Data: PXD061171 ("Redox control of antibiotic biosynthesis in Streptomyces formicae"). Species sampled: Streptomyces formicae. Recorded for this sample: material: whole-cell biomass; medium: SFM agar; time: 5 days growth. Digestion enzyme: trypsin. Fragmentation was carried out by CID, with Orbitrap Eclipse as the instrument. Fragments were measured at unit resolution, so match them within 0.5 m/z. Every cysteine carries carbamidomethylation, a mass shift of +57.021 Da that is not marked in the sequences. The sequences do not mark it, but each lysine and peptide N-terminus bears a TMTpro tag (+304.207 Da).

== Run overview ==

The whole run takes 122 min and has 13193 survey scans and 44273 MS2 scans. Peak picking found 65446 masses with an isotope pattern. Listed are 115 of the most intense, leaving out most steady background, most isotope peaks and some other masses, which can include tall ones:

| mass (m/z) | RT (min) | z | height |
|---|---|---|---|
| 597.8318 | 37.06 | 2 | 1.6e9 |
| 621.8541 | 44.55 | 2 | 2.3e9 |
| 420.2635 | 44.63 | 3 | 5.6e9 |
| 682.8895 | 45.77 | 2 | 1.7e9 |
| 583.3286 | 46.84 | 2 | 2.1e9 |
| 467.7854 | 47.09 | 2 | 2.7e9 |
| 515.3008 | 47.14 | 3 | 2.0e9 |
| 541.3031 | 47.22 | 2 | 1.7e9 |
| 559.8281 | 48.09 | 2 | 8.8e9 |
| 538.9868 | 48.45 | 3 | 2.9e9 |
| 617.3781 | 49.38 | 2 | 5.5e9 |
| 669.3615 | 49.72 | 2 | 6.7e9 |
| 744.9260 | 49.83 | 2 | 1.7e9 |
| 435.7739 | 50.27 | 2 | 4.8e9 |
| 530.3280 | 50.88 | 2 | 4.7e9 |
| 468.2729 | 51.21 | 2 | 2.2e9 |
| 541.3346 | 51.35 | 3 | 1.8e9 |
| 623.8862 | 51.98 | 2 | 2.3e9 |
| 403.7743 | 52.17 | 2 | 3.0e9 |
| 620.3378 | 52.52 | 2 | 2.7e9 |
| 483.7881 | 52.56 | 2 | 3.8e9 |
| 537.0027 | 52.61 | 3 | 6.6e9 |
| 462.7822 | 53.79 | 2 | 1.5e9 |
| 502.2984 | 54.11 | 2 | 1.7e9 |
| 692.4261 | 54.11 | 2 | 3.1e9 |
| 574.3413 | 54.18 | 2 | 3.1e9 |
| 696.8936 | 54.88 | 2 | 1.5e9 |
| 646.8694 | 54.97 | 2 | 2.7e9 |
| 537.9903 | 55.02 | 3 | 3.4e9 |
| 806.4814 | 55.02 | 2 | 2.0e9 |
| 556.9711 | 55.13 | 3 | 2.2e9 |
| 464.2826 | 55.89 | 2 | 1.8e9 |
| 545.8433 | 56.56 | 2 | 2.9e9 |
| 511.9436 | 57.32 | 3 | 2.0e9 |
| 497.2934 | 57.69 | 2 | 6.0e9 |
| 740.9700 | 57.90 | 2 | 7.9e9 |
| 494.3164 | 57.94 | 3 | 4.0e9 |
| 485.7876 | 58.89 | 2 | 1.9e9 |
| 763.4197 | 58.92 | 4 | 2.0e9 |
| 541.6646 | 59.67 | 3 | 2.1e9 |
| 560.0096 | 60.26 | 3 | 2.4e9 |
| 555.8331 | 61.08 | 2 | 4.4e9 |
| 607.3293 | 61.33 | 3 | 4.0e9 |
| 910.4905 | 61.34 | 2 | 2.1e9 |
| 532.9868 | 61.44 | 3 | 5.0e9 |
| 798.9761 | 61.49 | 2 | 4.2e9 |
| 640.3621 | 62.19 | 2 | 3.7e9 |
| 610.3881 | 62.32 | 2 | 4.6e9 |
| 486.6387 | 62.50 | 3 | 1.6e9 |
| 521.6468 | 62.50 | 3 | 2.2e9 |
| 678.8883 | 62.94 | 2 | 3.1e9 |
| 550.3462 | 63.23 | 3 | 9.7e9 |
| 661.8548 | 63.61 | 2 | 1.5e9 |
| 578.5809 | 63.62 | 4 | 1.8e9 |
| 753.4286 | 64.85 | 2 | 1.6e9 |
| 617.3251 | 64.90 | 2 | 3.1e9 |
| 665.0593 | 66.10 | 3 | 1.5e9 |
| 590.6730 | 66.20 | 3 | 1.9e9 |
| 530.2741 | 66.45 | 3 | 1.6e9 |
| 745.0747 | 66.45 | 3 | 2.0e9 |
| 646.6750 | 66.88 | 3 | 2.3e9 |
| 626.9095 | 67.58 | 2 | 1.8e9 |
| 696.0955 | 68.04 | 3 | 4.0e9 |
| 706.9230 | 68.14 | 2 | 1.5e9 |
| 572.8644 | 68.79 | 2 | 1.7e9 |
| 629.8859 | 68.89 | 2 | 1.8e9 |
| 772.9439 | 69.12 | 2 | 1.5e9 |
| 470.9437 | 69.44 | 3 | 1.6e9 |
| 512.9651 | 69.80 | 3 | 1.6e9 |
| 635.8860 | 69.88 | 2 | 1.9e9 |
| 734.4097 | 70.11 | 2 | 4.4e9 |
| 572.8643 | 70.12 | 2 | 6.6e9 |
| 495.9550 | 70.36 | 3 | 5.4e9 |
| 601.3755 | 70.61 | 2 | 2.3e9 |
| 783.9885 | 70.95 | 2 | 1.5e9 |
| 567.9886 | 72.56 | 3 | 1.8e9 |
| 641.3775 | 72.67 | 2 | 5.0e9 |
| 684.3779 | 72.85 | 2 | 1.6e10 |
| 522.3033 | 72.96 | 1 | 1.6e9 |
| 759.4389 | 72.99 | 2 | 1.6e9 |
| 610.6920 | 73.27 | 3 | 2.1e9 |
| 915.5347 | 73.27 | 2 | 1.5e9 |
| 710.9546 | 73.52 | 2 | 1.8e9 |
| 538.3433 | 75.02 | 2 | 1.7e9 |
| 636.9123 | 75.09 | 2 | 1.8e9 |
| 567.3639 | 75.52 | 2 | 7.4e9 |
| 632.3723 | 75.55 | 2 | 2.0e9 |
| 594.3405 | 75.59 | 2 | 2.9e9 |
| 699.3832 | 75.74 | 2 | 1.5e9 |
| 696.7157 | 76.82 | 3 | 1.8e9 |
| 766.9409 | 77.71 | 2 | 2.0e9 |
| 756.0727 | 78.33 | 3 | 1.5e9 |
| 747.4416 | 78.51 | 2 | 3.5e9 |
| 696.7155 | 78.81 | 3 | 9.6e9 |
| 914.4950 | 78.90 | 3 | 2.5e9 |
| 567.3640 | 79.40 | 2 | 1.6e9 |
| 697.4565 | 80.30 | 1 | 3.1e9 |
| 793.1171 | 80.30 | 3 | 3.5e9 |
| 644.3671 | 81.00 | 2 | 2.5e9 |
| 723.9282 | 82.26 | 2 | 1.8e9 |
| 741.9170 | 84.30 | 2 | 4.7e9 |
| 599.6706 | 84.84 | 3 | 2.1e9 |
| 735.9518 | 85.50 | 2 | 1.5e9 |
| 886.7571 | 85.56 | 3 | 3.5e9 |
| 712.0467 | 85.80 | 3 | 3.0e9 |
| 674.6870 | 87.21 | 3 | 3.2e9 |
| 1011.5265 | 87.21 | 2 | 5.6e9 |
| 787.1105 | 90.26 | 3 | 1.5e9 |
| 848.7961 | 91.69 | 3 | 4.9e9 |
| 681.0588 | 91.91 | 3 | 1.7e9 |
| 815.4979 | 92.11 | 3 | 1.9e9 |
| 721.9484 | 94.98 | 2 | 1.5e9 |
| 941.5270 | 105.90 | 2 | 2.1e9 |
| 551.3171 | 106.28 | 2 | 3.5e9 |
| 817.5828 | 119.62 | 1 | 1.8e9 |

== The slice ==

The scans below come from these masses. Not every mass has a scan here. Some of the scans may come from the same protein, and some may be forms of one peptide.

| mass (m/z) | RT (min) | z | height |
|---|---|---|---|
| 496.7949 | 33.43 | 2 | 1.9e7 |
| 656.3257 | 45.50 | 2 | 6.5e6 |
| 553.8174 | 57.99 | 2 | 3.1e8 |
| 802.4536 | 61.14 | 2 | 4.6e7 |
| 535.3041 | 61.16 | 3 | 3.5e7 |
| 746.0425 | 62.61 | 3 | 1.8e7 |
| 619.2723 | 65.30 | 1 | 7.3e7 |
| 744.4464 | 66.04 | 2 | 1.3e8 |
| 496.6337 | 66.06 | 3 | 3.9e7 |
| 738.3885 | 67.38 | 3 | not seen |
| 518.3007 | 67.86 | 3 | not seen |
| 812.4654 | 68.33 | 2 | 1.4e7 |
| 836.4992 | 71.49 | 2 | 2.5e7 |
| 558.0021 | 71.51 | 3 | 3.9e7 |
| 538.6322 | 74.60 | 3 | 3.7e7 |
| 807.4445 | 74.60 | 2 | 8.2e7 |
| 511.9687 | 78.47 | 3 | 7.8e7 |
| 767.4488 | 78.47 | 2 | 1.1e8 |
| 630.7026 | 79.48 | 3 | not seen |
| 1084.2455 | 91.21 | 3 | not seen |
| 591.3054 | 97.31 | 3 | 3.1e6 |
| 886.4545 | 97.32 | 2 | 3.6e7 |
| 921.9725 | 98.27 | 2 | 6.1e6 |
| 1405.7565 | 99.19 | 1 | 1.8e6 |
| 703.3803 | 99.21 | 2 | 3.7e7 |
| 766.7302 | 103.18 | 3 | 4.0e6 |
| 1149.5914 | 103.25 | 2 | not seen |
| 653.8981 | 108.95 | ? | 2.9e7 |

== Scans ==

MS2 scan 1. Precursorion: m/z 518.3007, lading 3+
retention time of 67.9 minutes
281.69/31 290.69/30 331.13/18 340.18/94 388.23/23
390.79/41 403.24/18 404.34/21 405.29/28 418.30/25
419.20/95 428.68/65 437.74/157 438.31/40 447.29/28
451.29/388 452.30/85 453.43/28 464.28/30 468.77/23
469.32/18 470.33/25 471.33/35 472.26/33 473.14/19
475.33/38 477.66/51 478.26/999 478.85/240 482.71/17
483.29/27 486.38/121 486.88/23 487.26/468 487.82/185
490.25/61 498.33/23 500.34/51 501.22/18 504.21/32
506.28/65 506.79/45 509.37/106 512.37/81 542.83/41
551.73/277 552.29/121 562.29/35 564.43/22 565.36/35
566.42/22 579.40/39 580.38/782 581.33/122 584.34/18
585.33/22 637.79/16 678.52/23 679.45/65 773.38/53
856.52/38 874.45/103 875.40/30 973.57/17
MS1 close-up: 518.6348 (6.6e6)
Peak identities: 451.29 = y(1) | 580.38 = y(2) | 679.45 = y(3) | 340.18 = y(3)^2+ | 390.79 = y(4)^2+ | 773.38 = b(4) | 874.45 = b(5) | 437.74 = b(5)^2+ | 973.57 = b(6) | 487.26 = b(6)^2+ | 552.29 = b(7)^2+ | 478.26 = b(6)-H2O^2+ | 512.37 = prec-H2O^3+ | 581.33 = y(2) M+1 | 875.40 = b(5) M+1
Suggested sequence: FASYTVEK, 99%
Protein: Dimethylglycine oxidase (KY5_1140, A0A291Q3R3)

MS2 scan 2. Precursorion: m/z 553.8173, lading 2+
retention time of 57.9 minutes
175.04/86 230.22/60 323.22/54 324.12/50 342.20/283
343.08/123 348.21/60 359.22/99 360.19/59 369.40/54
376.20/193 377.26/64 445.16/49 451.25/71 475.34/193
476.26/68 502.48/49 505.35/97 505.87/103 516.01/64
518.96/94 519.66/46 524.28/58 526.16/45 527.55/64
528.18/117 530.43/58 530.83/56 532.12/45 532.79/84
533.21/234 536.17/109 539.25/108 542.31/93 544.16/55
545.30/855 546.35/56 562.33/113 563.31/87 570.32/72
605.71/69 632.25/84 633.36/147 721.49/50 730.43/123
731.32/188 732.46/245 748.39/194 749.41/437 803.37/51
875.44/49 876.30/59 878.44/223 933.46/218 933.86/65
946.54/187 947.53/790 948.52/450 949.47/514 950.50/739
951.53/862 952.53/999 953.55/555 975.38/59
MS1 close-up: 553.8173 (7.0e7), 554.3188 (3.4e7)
Peak identities: -
Suggested sequence: no peptide assigned

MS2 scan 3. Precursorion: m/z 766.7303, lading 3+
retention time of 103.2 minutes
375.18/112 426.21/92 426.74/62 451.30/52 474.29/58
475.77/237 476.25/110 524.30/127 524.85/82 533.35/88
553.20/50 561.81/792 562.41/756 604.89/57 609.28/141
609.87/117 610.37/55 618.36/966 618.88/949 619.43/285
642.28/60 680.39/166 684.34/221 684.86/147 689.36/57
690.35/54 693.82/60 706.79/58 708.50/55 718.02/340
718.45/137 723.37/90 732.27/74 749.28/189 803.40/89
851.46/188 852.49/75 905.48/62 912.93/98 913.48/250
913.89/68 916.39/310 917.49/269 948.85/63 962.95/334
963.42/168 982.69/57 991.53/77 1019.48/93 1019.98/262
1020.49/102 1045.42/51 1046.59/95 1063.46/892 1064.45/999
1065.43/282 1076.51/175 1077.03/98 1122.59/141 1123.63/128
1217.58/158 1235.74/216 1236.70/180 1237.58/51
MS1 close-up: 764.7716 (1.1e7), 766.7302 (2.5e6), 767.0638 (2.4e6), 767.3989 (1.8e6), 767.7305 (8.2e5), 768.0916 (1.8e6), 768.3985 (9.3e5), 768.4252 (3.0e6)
Peak identities: 375.18 = y(4) | 474.29 = y(5) | 1063.46 = y(10) | 723.37 = b(4) | 851.46 = b(5) | 1122.59 = b(8) | 561.81 = b(8)^2+ | 1235.74 = b(9) | 618.36 = b(9)^2+ | 912.93 = b(14)^2+ | 962.95 = b(15)^2+ | 1019.98 = b(17)^2+ | 1076.51 = b(18)^2+ | 642.28 = y(7)-NH3 | 1045.42 = y(10)-H2O | 852.49 = b(5) M+1 | 1236.70 = b(9) M+1
Suggested sequence: FASLQVDGLPCFNAVGGLE, 90%
Protein: Dimethylglycine oxidase (KY5_1140, A0A291Q3R3)

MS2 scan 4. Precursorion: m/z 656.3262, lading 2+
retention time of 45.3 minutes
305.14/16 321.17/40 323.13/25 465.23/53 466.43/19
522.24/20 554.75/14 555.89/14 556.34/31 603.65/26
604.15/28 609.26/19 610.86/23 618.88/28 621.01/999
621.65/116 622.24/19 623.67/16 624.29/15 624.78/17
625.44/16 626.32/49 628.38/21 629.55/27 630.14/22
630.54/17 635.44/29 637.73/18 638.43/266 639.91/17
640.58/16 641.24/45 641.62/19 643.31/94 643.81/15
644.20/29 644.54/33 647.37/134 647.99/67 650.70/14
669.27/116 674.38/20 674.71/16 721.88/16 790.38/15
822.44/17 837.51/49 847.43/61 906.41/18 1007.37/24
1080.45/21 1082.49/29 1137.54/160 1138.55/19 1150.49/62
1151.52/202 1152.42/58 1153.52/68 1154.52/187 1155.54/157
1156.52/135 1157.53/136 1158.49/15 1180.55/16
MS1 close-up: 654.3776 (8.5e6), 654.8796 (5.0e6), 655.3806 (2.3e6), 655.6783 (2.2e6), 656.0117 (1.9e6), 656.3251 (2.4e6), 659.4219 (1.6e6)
Peak identities: 643.31 = y(6) | 847.43 = y(8) | 465.23 = b(1) | 522.24 = b(2) | 669.27 = b(3) | 837.51 = b(5) | 1137.54 = b(8) | 626.32 = y(6)-NH3 | 647.37 = prec-H2O^2+ | 1138.55 = b(8) M+1
Suggested sequence: CGFPAGQDR, 99%
Protein: RNA polymerase-binding protein RbpA (rbpA, A0ABY3WSX2)

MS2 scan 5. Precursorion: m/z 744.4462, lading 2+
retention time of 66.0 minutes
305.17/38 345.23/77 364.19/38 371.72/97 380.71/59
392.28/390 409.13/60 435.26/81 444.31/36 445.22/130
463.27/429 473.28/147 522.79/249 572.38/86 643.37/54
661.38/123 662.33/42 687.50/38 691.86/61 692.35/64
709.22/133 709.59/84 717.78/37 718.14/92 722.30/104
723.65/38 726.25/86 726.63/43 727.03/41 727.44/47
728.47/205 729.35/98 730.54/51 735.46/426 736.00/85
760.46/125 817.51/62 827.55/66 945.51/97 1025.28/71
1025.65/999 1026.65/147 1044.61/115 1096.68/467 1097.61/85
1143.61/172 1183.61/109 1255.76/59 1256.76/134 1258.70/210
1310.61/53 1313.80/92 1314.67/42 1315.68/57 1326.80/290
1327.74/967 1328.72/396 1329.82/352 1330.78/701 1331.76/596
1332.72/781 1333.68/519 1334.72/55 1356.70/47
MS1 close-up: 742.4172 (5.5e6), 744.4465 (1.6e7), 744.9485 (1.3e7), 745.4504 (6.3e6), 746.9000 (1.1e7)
Peak identities: 345.23 = y(3) | 444.31 = y(4) | 728.47 = y(7) | 827.55 = y(8) | 1025.65 = y(10) | 1096.68 = y(11) | 392.28 = b(1) | 463.27 = b(2) | 661.38 = b(4) | 760.46 = b(5) | 817.51 = b(6) | 945.51 = b(7) | 1044.61 = b(8) | 1143.61 = b(9) | 1256.76 = b(10) | 1313.80 = b(11) | 445.22 = b(2)-H2O | 643.37 = b(4)-H2O | 364.19 = a(1) | 435.26 = a(2) | 735.46 = prec-H2O^2+ | 662.33 = b(4) M+1 | 729.35 = y(7) M+1 | 1026.65 = y(10) M+1 | 1097.61 = y(11) M+1 | 1314.67 = b(11) M+1
Suggested sequence: SAPTVGQVVLGR, 99%
Protein: Putative DNA-binding protein (KY5_1915c, A0A291Q621)

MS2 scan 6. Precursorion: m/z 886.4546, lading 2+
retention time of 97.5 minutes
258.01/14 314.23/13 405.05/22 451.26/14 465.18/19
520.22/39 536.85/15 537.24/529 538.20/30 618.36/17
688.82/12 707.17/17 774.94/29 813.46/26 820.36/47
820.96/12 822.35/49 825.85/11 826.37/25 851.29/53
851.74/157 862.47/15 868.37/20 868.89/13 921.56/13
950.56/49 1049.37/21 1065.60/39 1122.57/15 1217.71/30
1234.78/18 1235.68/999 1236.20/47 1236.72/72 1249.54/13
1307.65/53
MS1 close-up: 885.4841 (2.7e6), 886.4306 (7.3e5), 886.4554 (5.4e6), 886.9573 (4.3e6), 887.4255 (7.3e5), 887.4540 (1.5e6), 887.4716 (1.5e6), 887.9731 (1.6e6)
Against scan 3, the neutral mass is about 526.27 Da lighter. Recurring here: that scan's b(5), b(8) and b(9). Shifted by that mass: that scan's y(10) to 537.24 (y(4) here).
Peak identities: 537.24 = y(4) | 822.35 = y(7) | 1049.37 = y(9) | 851.74 = b(5) | 950.56 = b(6) | 1065.60 = b(7) | 1122.57 = b(8) | 1235.68 = b(9) | 520.22 = y(4)-NH3 | 1217.71 = b(9)-H2O | 538.20 = y(4) M+1
Suggested sequence: FASLQVDGLPCFN, 99%
Protein: Dimethylglycine oxidase (KY5_1140, A0A291Q3R3)

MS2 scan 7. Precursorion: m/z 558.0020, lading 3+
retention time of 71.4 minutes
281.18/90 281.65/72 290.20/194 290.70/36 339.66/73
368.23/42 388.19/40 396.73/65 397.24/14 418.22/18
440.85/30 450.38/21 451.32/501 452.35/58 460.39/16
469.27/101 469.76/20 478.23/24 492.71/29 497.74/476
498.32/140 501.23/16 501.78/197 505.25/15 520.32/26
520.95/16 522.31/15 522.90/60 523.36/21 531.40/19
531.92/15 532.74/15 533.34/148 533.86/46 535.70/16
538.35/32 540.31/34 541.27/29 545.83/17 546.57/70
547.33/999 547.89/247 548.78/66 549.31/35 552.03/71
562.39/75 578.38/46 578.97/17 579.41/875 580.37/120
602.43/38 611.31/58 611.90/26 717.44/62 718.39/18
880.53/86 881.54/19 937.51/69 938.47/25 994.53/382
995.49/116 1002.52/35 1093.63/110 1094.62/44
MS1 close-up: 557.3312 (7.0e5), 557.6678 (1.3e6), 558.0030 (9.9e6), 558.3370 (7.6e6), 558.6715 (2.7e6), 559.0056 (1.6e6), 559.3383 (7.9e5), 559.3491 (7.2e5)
Peak identities: 451.32 = y(1) | 579.41 = y(2) | 290.20 = y(2)^2+ | 368.23 = y(4)^2+ | 396.73 = y(5)^2+ | 478.23 = y(6)^2+ | 531.40 = b(2) | 602.43 = b(3) | 880.53 = b(5) | 440.85 = b(5)^2+ | 937.51 = b(6) | 469.27 = b(6)^2+ | 994.53 = b(7) | 497.74 = b(7)^2+ | 1093.63 = b(8) | 547.33 = b(8)^2+ | 611.31 = b(9)^2+ | 538.35 = b(8)-H2O^2+ | 452.35 = y(1) M+1 | 580.37 = y(2) M+1 | 881.54 = b(5) M+1 | 938.47 = b(6) M+1 | 995.49 = b(7) M+1 | 1094.62 = b(8) M+1
Suggested sequence: LIADYGGVQK, 99%
Protein: NADH-quinone oxidoreductase subunit M (J4032_03400, A0ABY3WUI6)

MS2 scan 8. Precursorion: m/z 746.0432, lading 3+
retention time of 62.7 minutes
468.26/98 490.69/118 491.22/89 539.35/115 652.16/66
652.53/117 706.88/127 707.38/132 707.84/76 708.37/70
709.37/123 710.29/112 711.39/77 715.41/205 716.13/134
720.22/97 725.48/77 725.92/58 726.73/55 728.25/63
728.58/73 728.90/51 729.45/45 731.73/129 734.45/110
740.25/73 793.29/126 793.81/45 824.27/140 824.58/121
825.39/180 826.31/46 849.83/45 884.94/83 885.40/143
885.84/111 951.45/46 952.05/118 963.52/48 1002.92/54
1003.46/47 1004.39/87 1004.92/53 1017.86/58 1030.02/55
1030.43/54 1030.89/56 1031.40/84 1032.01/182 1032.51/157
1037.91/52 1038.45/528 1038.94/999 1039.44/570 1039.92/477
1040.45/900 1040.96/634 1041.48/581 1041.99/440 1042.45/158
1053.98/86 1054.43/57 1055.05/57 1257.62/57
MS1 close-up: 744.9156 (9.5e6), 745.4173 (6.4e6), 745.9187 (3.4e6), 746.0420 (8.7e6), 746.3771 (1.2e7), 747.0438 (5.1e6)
Peak identities: 824.27 = y(7) | 490.69 = y(8)^2+ | 716.13 = y(12)^2+ | 793.29 = y(14)^2+ | 885.40 = y(16)^2+ | 468.26 = b(1) | 539.35 = b(2) | 652.53 = b(3) | 951.45 = b(15)^2+ | 1031.40 = b(16)^2+ | 963.52 = y(8)-NH3 | 706.88 = b(10)^2+ or y(12)-H2O^2+ | 709.37 = b(4) or y(6)-H2O | 740.25 = prec-H2O^3+
Suggested sequence: YALGPTGYERPGTSFCR, 90%
Protein: Putative endonuclease (KY5_4203c, A0A291QBY8)

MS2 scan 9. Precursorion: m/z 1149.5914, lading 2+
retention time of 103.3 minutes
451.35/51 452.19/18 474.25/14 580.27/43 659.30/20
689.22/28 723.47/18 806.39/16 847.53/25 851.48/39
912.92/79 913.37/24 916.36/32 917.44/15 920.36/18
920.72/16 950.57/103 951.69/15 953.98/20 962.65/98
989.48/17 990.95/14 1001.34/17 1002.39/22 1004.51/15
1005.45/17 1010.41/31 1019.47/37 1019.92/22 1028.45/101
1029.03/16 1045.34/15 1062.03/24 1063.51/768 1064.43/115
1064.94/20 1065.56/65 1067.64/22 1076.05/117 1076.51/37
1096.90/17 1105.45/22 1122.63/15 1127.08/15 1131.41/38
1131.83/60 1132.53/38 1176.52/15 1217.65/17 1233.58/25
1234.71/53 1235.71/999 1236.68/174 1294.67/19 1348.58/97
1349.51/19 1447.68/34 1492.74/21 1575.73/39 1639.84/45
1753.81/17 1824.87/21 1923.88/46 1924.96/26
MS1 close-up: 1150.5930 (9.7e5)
The same neutral mass as scan 3, at another charge and at about the same time. The peaks in common include scan 3's b(4), b(5), b(8), b(9), y(5) and y(10).
Peak identities: 474.25 = y(5) | 659.30 = y(7) | 806.39 = y(8) | 1063.51 = y(10) | 1233.58 = y(12) | 1348.58 = y(13) | 1447.68 = y(14) | 1575.73 = y(15) | 723.47 = b(4) | 851.48 = b(5) | 950.57 = b(6) | 1065.56 = b(7) | 1122.63 = b(8) | 1235.71 = b(9) | 1492.74 = b(11) | 1639.84 = b(12) | 1824.87 = b(14) | 1923.88 = b(15) | 1105.45 = b(8)-NH3 | 1217.65 = b(9)-H2O | 951.69 = b(6) M+1 | 1064.43 = y(10) M+1 | 1236.68 = b(9) M+1 | 1349.51 = y(13) M+1 | 1924.96 = b(15) M+1
Suggested sequence: FASLQVDGLPCFNAVGGLE, 99%
Protein: Dimethylglycine oxidase (KY5_1140, A0A291Q3R3)

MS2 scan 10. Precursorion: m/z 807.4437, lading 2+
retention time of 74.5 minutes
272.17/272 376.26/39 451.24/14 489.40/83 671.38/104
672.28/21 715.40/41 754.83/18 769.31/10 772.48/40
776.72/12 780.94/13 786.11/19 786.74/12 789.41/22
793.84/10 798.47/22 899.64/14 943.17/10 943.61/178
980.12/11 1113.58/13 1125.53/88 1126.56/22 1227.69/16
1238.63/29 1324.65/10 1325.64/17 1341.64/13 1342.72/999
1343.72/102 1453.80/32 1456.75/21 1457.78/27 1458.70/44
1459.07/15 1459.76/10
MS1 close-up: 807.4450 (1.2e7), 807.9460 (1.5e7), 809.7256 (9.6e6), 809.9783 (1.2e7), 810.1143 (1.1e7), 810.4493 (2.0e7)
Peak identities: 272.17 = y(2) | 671.38 = y(6) | 1125.53 = y(10) | 1238.63 = y(11) | 376.26 = b(1) | 489.40 = b(2) | 715.40 = b(4) | 943.61 = b(6) | 1227.69 = b(9) | 1342.72 = b(10) | 798.47 = prec-H2O^2+ | 672.28 = y(6) M+1 | 1126.56 = y(10) M+1 | 1343.72 = b(10) M+1
Suggested sequence: ALPELDGLNDPR, 99%
Protein: Dimethylglycine oxidase (KY5_1140, A0A291Q3R3)

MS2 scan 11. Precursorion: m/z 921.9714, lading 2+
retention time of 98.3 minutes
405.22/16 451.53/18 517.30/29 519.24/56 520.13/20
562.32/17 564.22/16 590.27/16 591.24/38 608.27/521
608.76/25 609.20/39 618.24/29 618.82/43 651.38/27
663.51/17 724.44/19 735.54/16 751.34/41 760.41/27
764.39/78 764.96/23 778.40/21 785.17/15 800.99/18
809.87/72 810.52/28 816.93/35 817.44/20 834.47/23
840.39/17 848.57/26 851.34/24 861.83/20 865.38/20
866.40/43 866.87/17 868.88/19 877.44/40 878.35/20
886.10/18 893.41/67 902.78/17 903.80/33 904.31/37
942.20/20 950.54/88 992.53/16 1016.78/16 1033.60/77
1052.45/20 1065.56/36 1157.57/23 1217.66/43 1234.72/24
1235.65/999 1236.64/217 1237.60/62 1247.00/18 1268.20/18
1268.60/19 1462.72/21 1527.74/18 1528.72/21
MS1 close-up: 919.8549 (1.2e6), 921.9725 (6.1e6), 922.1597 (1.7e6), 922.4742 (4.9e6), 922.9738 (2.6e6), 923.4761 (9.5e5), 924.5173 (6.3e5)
Compared with scan 6, the neutral mass is about 71.03 Da heavier. Recurring here: scan 6's b(5), b(6), b(7) and b(9). Moved by the same mass: that scan's y(4) to 608.27 (y(5) here), y(7) to 893.41 (y(8) here).
Peak identities: 608.27 = y(5) | 778.40 = y(7) | 893.41 = y(8) | 851.34 = b(5) | 950.54 = b(6) | 1065.56 = b(7) | 1235.65 = b(9) | 591.24 = y(5)-NH3 | 760.41 = y(7)-H2O | 834.47 = b(5)-NH3 | 1217.66 = b(9)-H2O | 1236.64 = b(9) M+1
Suggested sequence: FASLQVDGLPCFNA, 80%; else something else, 20%
Protein: Dimethylglycine oxidase (KY5_1140, A0A291Q3R3), if the peptide is right

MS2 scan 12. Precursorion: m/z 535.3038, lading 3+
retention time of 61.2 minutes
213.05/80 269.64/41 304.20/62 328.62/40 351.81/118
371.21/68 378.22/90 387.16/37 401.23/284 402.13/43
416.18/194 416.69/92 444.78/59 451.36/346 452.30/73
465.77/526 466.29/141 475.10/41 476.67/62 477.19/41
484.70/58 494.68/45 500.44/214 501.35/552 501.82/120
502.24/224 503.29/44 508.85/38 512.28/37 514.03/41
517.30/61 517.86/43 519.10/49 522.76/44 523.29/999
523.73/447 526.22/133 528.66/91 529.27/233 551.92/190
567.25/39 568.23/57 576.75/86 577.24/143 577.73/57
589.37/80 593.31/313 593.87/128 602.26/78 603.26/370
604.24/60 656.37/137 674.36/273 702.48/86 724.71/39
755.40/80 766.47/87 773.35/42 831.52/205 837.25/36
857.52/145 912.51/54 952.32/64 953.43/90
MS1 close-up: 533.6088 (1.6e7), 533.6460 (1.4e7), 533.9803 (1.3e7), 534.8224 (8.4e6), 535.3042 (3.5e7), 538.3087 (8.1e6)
Peak identities: 304.20 = y(2) | 401.23 = y(3) | 502.24 = y(4) | 603.26 = y(5) | 674.36 = y(6) | 773.35 = y(7) | 387.16 = y(7)^2+ | 589.37 = b(4) | 702.48 = b(5) | 351.81 = b(5)^2+ | 831.52 = b(6) | 416.18 = b(6)^2+ | 465.77 = b(7)^2+ | 501.35 = b(8)^2+ | 551.92 = b(9)^2+ | 656.37 = y(6)-H2O | 755.40 = y(7)-H2O | 378.22 = y(7)-H2O^2+ | 912.51 = b(7)-H2O | 593.31 = b(10)-H2O^2+ | 529.27 = prec-H2O^3+ | 402.13 = y(3) M+1 | 503.29 = y(4) M+1 | 604.24 = y(5) M+1
Suggested sequence: AVGGLEVATTPER, 99%
Protein: Dimethylglycine oxidase (KY5_1140, A0A291Q3R3)

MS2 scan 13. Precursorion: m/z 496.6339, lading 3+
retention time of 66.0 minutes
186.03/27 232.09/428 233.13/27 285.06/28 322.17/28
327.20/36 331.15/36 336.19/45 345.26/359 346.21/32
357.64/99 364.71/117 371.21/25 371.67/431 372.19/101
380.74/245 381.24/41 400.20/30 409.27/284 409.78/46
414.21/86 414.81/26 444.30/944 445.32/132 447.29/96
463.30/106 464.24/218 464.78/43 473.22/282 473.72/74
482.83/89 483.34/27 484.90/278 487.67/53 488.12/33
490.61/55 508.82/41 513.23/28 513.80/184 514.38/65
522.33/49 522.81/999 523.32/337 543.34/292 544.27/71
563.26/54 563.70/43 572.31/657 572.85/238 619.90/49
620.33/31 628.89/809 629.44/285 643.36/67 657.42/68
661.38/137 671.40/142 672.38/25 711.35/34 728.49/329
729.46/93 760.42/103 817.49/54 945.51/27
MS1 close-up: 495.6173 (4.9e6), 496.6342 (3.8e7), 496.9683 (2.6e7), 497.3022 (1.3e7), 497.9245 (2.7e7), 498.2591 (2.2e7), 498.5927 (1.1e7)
Same neutral mass as scan 5, in a different charge state and at about the same time. Recurring here: scan 5's b(2), b(4), b(5), b(6), b(7), y(3), y(4) and y(7).
Peak identities: 232.09 = y(2) | 345.26 = y(3) | 444.30 = y(4) | 543.34 = y(5) | 671.40 = y(6) | 336.19 = y(6)^2+ | 728.49 = y(7) | 364.71 = y(7)^2+ | 414.21 = y(8)^2+ | 513.23 = y(10)^2+ | 463.30 = b(2) | 661.38 = b(4) | 760.42 = b(5) | 380.74 = b(5)^2+ | 817.49 = b(6) | 409.27 = b(6)^2+ | 945.51 = b(7) | 473.22 = b(7)^2+ | 522.81 = b(8)^2+ | 572.31 = b(9)^2+ | 628.89 = b(10)^2+ | 657.42 = b(11)^2+ | 643.36 = b(4)-H2O | 400.20 = b(6)-H2O^2+ | 464.24 = b(7)-H2O^2+ | 619.90 = b(10)-H2O^2+ | 544.27 = y(5) M+1 | 672.38 = y(6) M+1 | 729.46 = y(7) M+1
Suggested sequence: SAPTVGQVVLGR, 99%
Protein: Putative DNA-binding protein (KY5_1915c, A0A291Q621)

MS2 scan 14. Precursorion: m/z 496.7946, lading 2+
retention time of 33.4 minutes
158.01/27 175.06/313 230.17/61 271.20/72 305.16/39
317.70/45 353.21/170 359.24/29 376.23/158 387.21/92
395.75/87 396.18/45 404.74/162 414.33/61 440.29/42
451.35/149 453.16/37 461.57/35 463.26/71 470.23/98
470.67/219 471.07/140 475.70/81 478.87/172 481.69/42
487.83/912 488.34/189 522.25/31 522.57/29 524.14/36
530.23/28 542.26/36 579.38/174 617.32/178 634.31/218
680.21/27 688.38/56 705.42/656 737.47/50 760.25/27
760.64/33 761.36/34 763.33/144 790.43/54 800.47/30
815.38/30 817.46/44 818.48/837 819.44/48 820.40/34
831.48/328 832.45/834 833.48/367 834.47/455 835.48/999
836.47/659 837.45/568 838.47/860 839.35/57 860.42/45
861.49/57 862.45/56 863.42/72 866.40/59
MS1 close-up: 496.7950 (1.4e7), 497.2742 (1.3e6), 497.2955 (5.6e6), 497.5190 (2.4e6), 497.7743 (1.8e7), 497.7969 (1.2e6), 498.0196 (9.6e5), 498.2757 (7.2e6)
Peak identities: 175.06 = y(1) | 359.24 = y(3) | 530.23 = y(5) | 617.32 = y(6) | 376.23 = b(1) | 463.26 = b(2) | 634.31 = b(4) | 705.42 = b(5) | 818.48 = b(6) | 158.01 = y(1)-NH3 | 271.20 = y(2)-NH3 | 688.38 = b(5)-NH3 | 800.47 = b(6)-H2O | 790.43 = a(6) | 487.83 = prec-H2O^2+ | 819.44 = b(6) M+1
Suggested sequence: ASGNAIR, 98%
Protein: RNA polymerase-binding protein RbpA (rbpA, A0ABY3WSX2)

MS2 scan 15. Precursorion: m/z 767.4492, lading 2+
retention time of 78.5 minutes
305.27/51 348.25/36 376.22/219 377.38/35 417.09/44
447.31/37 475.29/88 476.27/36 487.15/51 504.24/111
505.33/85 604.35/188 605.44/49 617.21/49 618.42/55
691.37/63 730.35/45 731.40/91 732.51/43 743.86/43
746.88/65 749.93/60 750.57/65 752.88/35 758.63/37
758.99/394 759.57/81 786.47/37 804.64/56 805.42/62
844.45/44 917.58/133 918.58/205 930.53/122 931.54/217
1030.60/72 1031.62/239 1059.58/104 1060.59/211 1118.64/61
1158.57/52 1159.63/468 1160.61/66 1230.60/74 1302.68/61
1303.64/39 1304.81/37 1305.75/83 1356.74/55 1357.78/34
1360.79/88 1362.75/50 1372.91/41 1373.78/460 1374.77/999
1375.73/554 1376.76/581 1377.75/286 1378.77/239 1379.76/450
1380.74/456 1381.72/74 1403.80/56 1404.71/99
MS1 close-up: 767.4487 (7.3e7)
Peak identities: 417.09 = y(4) | 504.24 = y(5) | 730.35 = y(7) | 930.53 = y(9) | 1059.58 = y(10) | 1158.57 = y(11) | 376.22 = b(1) | 475.29 = b(2) | 604.35 = b(3) | 691.37 = b(4) | 917.58 = b(6) | 1030.60 = b(7) | 487.15 = y(5)-NH3 | 786.47 = b(5)-H2O | 348.25 = a(1) | 447.31 = a(2) | 758.63 = prec-H2O^2+ | 377.38 = b(1) M+1 | 476.27 = b(2) M+1 | 605.44 = b(3) M+1
Suggested sequence: AVESLLLSGGQR, 99%
Protein: Uncharacterized protein (KY5_2182, A0A291Q5X8)

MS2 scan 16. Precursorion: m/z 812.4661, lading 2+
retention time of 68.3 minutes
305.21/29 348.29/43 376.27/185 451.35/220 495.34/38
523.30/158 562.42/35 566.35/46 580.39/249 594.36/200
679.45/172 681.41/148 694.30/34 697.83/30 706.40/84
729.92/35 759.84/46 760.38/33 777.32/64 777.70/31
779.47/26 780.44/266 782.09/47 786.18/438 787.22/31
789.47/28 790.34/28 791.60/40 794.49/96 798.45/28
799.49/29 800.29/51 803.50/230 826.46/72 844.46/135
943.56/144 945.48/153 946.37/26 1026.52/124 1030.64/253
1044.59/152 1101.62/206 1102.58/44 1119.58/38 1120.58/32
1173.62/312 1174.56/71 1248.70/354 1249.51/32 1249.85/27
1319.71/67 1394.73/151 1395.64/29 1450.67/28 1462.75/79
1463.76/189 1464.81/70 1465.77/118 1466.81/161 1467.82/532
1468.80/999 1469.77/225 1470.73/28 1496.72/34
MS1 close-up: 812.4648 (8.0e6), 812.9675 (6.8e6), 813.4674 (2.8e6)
Against scan 1, the neutral mass is about 71.04 Da heavier. The peaks in common include scan 1's y(1), y(2) and y(3). Shifted by that mass: scan 1's b(4) to 844.46 (b(5) here), b(5) to 945.48 (b(6) here), b(6) to 1044.59 (b(7) here).
Peak identities: 451.35 = y(1) | 580.39 = y(2) | 679.45 = y(3) | 780.44 = y(4) | 943.56 = y(5) | 1030.64 = y(6) | 1101.62 = y(7) | 1248.70 = y(8) | 376.27 = b(1) | 523.30 = b(2) | 594.36 = b(3) | 681.41 = b(4) | 844.46 = b(5) | 945.48 = b(6) | 1044.59 = b(7) | 1173.62 = b(8) | 562.42 = y(2)-H2O | 826.46 = b(5)-H2O | 1026.52 = b(7)-H2O | 348.29 = a(1) | 495.34 = a(2) | 566.35 = a(3) | 803.50 = prec-H2O^2+ | 946.37 = b(6) M+1 | 1102.58 = y(7) M+1 | 1174.56 = b(8) M+1 | 1249.51 = y(8) M+1
Suggested sequence: AFASYTVEK, 99%
Protein: Dimethylglycine oxidase (KY5_1140, A0A291Q3R3)

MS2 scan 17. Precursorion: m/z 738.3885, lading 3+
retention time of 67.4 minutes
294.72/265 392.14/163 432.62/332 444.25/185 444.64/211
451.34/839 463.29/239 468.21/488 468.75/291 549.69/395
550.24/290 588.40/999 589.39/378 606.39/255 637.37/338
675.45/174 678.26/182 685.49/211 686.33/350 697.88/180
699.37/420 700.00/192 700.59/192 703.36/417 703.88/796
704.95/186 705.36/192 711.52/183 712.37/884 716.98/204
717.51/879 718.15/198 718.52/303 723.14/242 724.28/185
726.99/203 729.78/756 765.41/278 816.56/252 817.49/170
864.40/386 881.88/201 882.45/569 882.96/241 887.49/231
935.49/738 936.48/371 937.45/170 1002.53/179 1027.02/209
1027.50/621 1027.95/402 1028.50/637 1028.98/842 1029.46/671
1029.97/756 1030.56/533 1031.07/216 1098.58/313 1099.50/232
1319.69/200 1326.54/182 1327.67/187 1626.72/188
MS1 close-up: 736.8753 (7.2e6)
Peak identities: 451.34 = y(1) | 588.40 = y(2) | 294.72 = y(2)^2+ | 717.51 = y(3) | 816.56 = y(4) | 887.49 = y(5) | 444.25 = y(5)^2+ | 1002.53 = y(6) | 675.45 = y(9)^2+ | 637.37 = b(3) | 765.41 = b(4) | 864.40 = b(5) | 935.49 = b(6) | 1098.58 = b(7) | 549.69 = b(7)^2+ | 606.39 = b(8)^2+ | 1326.54 = b(9) | 699.37 = b(10)^2+ | 881.88 = b(13)^2+ | 589.39 = y(2) M+1 | 817.49 = y(4) M+1 | 936.48 = b(6) M+1 | 1099.50 = b(7) M+1 | 1327.67 = b(9) M+1
Suggested sequence: GCDQVAYLDAVEHK, 99%
Protein: Branched-chain-amino-acid aminotransferase (KY5_5691, A0A291QG77)

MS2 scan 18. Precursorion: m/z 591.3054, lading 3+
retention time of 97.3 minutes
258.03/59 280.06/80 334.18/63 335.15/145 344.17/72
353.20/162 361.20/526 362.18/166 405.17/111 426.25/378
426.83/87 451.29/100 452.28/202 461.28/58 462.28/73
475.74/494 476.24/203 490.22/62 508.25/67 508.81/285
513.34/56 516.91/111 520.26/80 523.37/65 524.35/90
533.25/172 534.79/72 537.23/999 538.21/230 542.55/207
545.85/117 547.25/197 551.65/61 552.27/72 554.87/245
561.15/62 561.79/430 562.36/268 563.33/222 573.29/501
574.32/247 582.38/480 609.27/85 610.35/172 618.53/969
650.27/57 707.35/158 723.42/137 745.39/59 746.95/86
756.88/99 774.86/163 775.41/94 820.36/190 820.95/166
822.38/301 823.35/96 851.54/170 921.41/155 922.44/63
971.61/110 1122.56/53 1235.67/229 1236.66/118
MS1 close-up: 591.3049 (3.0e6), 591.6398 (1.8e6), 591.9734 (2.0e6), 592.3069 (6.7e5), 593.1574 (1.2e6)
The same neutral mass as scan 6, in a different charge state and at about the same time. The peaks in common include that scan's b(5), b(8), b(9), y(4) and y(7).
Peak identities: 280.06 = y(2) | 537.23 = y(4) | 650.27 = y(5) | 707.35 = y(6) | 822.38 = y(7) | 921.41 = y(8) | 452.28 = b(1) | 523.37 = b(2) | 610.35 = b(3) | 723.42 = b(4) | 851.54 = b(5) | 426.25 = b(5)^2+ | 475.74 = b(6)^2+ | 533.25 = b(7)^2+ | 1122.56 = b(8) | 561.79 = b(8)^2+ | 1235.67 = b(9) | 618.53 = b(9)^2+ | 746.95 = b(11)^2+ | 820.36 = b(12)^2+ | 520.26 = y(4)-NH3 | 524.35 = b(7)-H2O^2+ | 582.38 = a(3) | 538.21 = y(4) M+1 | 823.35 = y(7) M+1 | 922.44 = y(8) M+1 | 1236.66 = b(9) M+1
Suggested sequence: FASLQVDGLPCFN, 99%
Protein: Dimethylglycine oxidase (KY5_1140, A0A291Q3R3)

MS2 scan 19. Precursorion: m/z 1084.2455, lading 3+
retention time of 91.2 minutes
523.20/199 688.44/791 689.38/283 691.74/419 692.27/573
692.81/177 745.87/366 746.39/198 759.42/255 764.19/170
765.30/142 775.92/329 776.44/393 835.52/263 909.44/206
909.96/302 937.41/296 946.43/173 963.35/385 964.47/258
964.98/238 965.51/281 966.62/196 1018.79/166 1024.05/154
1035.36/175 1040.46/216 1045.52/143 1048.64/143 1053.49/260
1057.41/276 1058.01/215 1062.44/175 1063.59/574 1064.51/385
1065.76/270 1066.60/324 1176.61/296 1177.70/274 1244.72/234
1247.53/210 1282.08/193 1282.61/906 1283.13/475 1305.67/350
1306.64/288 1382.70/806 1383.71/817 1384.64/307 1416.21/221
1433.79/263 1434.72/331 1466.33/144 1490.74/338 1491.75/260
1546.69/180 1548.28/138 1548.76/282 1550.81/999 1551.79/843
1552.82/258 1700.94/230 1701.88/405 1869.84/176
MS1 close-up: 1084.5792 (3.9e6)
Peak identities: 688.44 = y(6) | 759.42 = y(7) | 1382.70 = y(14) | 691.74 = y(14)^2+ | 1550.81 = y(16) | 775.92 = y(16)^2+ | 909.96 = y(19)^2+ | 1063.59 = b(7) | 1176.61 = b(8) | 1305.67 = b(9) | 1433.79 = b(10) | 1490.74 = b(11) | 745.87 = b(11)^2+ | 1700.94 = b(13) | 1040.46 = b(18)^2+ | 1282.61 = b(23)^2+ | 1416.21 = b(26)^2+ | 965.51 = y(9)-H2O | 1066.60 = y(10)-H2O | 746.39 = b(4)-H2O | 946.43 = b(6)-H2O | 1045.52 = b(7)-H2O | 964.98 = y(20)-NH3^2+ or y(20)-H2O^2+ | 689.38 = y(6) M+1 | 966.62 = y(9)-H2O M+1 | 1064.51 = b(7) M+1 | 1177.70 = b(8) M+1 | 1306.64 = b(9) M+1 | 1383.71 = y(14) M+1 | 1491.75 = b(11) M+1 | 1551.79 = y(16) M+1
Suggested sequence: GWTDVTVLEQGPLPAPGGSTSHAPGLVFR, 90%
Protein: Dimethylglycine oxidase (KY5_1140, A0A291Q3R3)

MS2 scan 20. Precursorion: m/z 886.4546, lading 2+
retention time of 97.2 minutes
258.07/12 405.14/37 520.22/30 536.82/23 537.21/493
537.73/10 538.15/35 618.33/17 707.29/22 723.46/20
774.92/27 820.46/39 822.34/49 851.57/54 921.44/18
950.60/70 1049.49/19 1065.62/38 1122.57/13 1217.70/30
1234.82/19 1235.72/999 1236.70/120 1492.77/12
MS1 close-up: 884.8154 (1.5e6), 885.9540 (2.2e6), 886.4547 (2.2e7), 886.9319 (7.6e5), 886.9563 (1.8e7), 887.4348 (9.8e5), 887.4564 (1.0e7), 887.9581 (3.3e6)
Same precursor as scan 6 and at about the same time. The peaks in common include that scan's b(5), b(6), b(7), b(8), b(9), y(4), y(7) and y(9).
Peak identities: 537.21 = y(4) | 707.29 = y(6) | 822.34 = y(7) | 921.44 = y(8) | 1049.49 = y(9) | 723.46 = b(4) | 851.57 = b(5) | 950.60 = b(6) | 1065.62 = b(7) | 1122.57 = b(8) | 1235.72 = b(9) | 1492.77 = b(11) | 520.22 = y(4)-NH3 | 1217.70 = b(9)-H2O | 1236.70 = b(9) M+1
Suggested sequence: FASLQVDGLPCFN, 99%
Protein: Dimethylglycine oxidase (KY5_1140, A0A291Q3R3)

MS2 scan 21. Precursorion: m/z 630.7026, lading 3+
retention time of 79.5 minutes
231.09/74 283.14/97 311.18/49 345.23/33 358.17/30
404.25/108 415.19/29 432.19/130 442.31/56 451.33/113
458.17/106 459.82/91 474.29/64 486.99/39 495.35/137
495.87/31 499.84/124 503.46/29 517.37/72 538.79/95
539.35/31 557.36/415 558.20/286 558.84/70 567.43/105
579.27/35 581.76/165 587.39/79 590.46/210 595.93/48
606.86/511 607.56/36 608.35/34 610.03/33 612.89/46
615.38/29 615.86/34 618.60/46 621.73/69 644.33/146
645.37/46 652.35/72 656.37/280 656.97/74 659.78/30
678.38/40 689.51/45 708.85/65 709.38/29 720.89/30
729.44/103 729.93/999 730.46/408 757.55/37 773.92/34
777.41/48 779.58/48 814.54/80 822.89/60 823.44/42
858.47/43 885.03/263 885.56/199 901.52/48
Peak identities: 345.23 = y(3) | 474.29 = y(4) | 587.39 = y(5) | 644.33 = y(6) | 757.55 = y(7) | 814.54 = y(8) | 901.52 = y(9) | 451.33 = y(9)^2+ | 590.46 = b(3) | 689.51 = b(4) | 495.35 = b(8)^2+ | 538.79 = b(9)^2+ | 567.43 = b(10)^2+ | 645.37 = y(6) M+1
Suggested sequence: TALVTGAASGIGLEVAR, 90%
Protein: D-beta-hydroxybutyrate dehydrogenase (KY5_0917c, A0A291Q372)

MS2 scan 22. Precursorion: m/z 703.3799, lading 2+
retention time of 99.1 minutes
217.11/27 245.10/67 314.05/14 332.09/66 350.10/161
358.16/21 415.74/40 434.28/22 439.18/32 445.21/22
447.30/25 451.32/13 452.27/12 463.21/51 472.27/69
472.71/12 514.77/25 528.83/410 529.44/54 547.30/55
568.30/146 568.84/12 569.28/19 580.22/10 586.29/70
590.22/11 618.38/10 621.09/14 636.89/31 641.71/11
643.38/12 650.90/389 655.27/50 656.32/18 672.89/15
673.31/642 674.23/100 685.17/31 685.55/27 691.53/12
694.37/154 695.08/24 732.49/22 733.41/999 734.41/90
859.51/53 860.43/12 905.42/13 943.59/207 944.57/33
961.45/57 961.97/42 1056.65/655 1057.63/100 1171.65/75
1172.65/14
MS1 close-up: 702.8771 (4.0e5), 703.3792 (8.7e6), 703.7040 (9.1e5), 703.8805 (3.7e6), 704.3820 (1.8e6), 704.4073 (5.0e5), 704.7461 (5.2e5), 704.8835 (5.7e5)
Peak identities: 350.10 = y(3) | 463.21 = y(4) | 673.31 = y(6) | 859.51 = y(7) | 434.28 = b(1) | 547.30 = b(2) | 733.41 = b(3) | 943.59 = b(5) | 1056.65 = b(6) | 1171.65 = b(7) | 217.11 = y(2)-H2O | 332.09 = y(3)-H2O | 445.21 = y(4)-H2O | 655.27 = y(6)-H2O | 529.44 = b(2)-H2O | 694.37 = prec-H2O^2+ | 656.32 = y(6)-H2O M+1 | 674.23 = y(6) M+1 | 734.41 = b(3) M+1 | 860.43 = y(7) M+1 | 944.57 = b(5) M+1 | 1057.63 = b(6) M+1 | 1172.65 = b(7) M+1
Suggested sequence: ELWPLIDES, 99%
Protein: Dimethylglycine oxidase (KY5_1140, A0A291Q3R3)

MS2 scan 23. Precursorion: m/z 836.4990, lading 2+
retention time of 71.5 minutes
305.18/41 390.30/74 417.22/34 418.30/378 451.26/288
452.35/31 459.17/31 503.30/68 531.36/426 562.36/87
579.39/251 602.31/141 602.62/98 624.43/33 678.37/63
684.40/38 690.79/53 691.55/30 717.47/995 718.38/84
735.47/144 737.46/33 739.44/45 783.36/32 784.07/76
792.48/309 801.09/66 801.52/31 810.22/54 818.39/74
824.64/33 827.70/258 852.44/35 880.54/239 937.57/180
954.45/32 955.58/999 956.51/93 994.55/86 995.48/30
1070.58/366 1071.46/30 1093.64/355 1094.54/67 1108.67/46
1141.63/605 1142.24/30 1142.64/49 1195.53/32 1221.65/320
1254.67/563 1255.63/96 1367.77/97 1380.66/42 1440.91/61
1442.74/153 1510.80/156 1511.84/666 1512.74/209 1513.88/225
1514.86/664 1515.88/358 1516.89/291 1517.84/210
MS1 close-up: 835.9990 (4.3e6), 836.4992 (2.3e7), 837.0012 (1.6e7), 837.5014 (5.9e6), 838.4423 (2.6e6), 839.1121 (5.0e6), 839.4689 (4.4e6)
The same neutral mass as scan 7, at another charge and at about the same time. The peaks in common include that scan's b(2), b(3), b(5), b(6), b(7), b(8), y(1) and y(2).
Peak identities: 451.26 = y(1) | 579.39 = y(2) | 678.37 = y(3) | 735.47 = y(4) | 792.48 = y(5) | 955.58 = y(6) | 1070.58 = y(7) | 1141.63 = y(8) | 1254.67 = y(9) | 418.30 = b(1) | 531.36 = b(2) | 602.31 = b(3) | 717.47 = b(4) | 880.54 = b(5) | 937.57 = b(6) | 994.55 = b(7) | 1093.64 = b(8) | 1221.65 = b(9) | 390.30 = a(1) | 503.30 = a(2) | 852.44 = a(5) | 562.36 = y(2)-NH3 or y(8)-H2O^2+ | 827.70 = prec-H2O^2+ | 452.35 = y(1) M+1 | 718.38 = b(4) M+1 | 956.51 = y(6) M+1 | 995.48 = b(7) M+1 | 1071.46 = y(7) M+1 | 1094.54 = b(8) M+1 | 1255.63 = y(9) M+1
Suggested sequence: LIADYGGVQK, 99%
Protein: NADH-quinone oxidoreductase subunit M (J4032_03400, A0ABY3WUI6)

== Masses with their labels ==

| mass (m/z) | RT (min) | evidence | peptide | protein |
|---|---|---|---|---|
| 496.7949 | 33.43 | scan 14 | ASGNAIR | rbpA |
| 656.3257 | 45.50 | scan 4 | CGFPAGQDR | rbpA |
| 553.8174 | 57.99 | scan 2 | unknown | - |
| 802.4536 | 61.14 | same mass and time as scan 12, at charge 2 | AVGGLEVATTPER | Dimethylglycine oxidase (A0A291Q3R3) |
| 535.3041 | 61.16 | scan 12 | AVGGLEVATTPER | Dimethylglycine oxidase (A0A291Q3R3) |
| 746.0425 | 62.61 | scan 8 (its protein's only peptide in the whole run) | YALGPTGYERPGTSFCR | Putative endonuclease (A0A291QBY8) (rests on one peptide) |
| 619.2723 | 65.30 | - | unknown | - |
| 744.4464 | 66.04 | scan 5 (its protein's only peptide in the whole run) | SAPTVGQVVLGR | Putative DNA-binding protein (A0A291Q621) (rests on one peptide) |
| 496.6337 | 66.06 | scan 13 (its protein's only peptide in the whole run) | SAPTVGQVVLGR | Putative DNA-binding protein (A0A291Q621) (rests on one peptide) |
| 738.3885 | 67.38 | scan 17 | GCDQVAYLDAVEHK | Branched-chain-amino-acid aminotransferase (A0A291QG77) |
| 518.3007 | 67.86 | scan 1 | FASYTVEK | Dimethylglycine oxidase (A0A291Q3R3) |
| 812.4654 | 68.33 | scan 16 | AFASYTVEK | Dimethylglycine oxidase (A0A291Q3R3) |
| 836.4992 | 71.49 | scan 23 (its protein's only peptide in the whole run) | LIADYGGVQK | NADH-quinone oxidoreductase subunit M (A0ABY3WUI6) (rests on one peptide) |
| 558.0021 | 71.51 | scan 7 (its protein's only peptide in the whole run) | LIADYGGVQK | NADH-quinone oxidoreductase subunit M (A0ABY3WUI6) (rests on one peptide) |
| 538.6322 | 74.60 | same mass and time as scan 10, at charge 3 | ALPELDGLNDPR | Dimethylglycine oxidase (A0A291Q3R3) |
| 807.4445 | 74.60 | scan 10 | ALPELDGLNDPR | Dimethylglycine oxidase (A0A291Q3R3) |
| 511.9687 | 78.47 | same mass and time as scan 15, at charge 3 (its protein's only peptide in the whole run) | AVESLLLSGGQR | Uncharacterized protein (A0A291Q5X8) (rests on one peptide) |
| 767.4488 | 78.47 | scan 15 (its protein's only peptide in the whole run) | AVESLLLSGGQR | Uncharacterized protein (A0A291Q5X8) (rests on one peptide) |
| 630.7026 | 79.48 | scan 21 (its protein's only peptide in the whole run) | TALVTGAASGIGLEVAR | D-beta-hydroxybutyrate dehydrogenase (A0A291Q372) (rests on one peptide) |
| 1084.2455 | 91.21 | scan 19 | GWTDVTVLEQGPLPAPGGSTSHAPGLVFR | Dimethylglycine oxidase (A0A291Q3R3) |
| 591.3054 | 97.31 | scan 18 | FASLQVDGLPCFN | Dimethylglycine oxidase (A0A291Q3R3) |
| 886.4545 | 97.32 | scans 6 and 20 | FASLQVDGLPCFN | Dimethylglycine oxidase (A0A291Q3R3) |
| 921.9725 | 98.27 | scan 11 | FASLQVDGLPCFNA (uncertain) | Dimethylglycine oxidase (A0A291Q3R3), if the peptide is right |
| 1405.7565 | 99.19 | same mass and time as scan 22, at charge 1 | ELWPLIDES | Dimethylglycine oxidase (A0A291Q3R3) |
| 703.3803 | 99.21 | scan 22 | ELWPLIDES | Dimethylglycine oxidase (A0A291Q3R3) |
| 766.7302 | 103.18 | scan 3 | FASLQVDGLPCFNAVGGLE | Dimethylglycine oxidase (A0A291Q3R3) |
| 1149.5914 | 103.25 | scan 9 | FASLQVDGLPCFNAVGGLE | Dimethylglycine oxidase (A0A291Q3R3) |
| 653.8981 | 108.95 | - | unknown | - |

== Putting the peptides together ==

- Scans 1, 3, 6, 9, 10, 12, 16, 18, 19, 20 and 22: 8 peptides of Dimethylglycine oxidase (KY5_1140, A0A291Q3R3). These scans cover residues 30-58, 67-101, 130-138 and 239-250 of its 817 residues. Scan 11 may belong here too.
- Scans 4 and 14: 2 peptides of RNA polymerase-binding protein RbpA (rbpA, A0ABY3WSX2). These scans cover residues 2-8 and 60-68 of its 111 residues.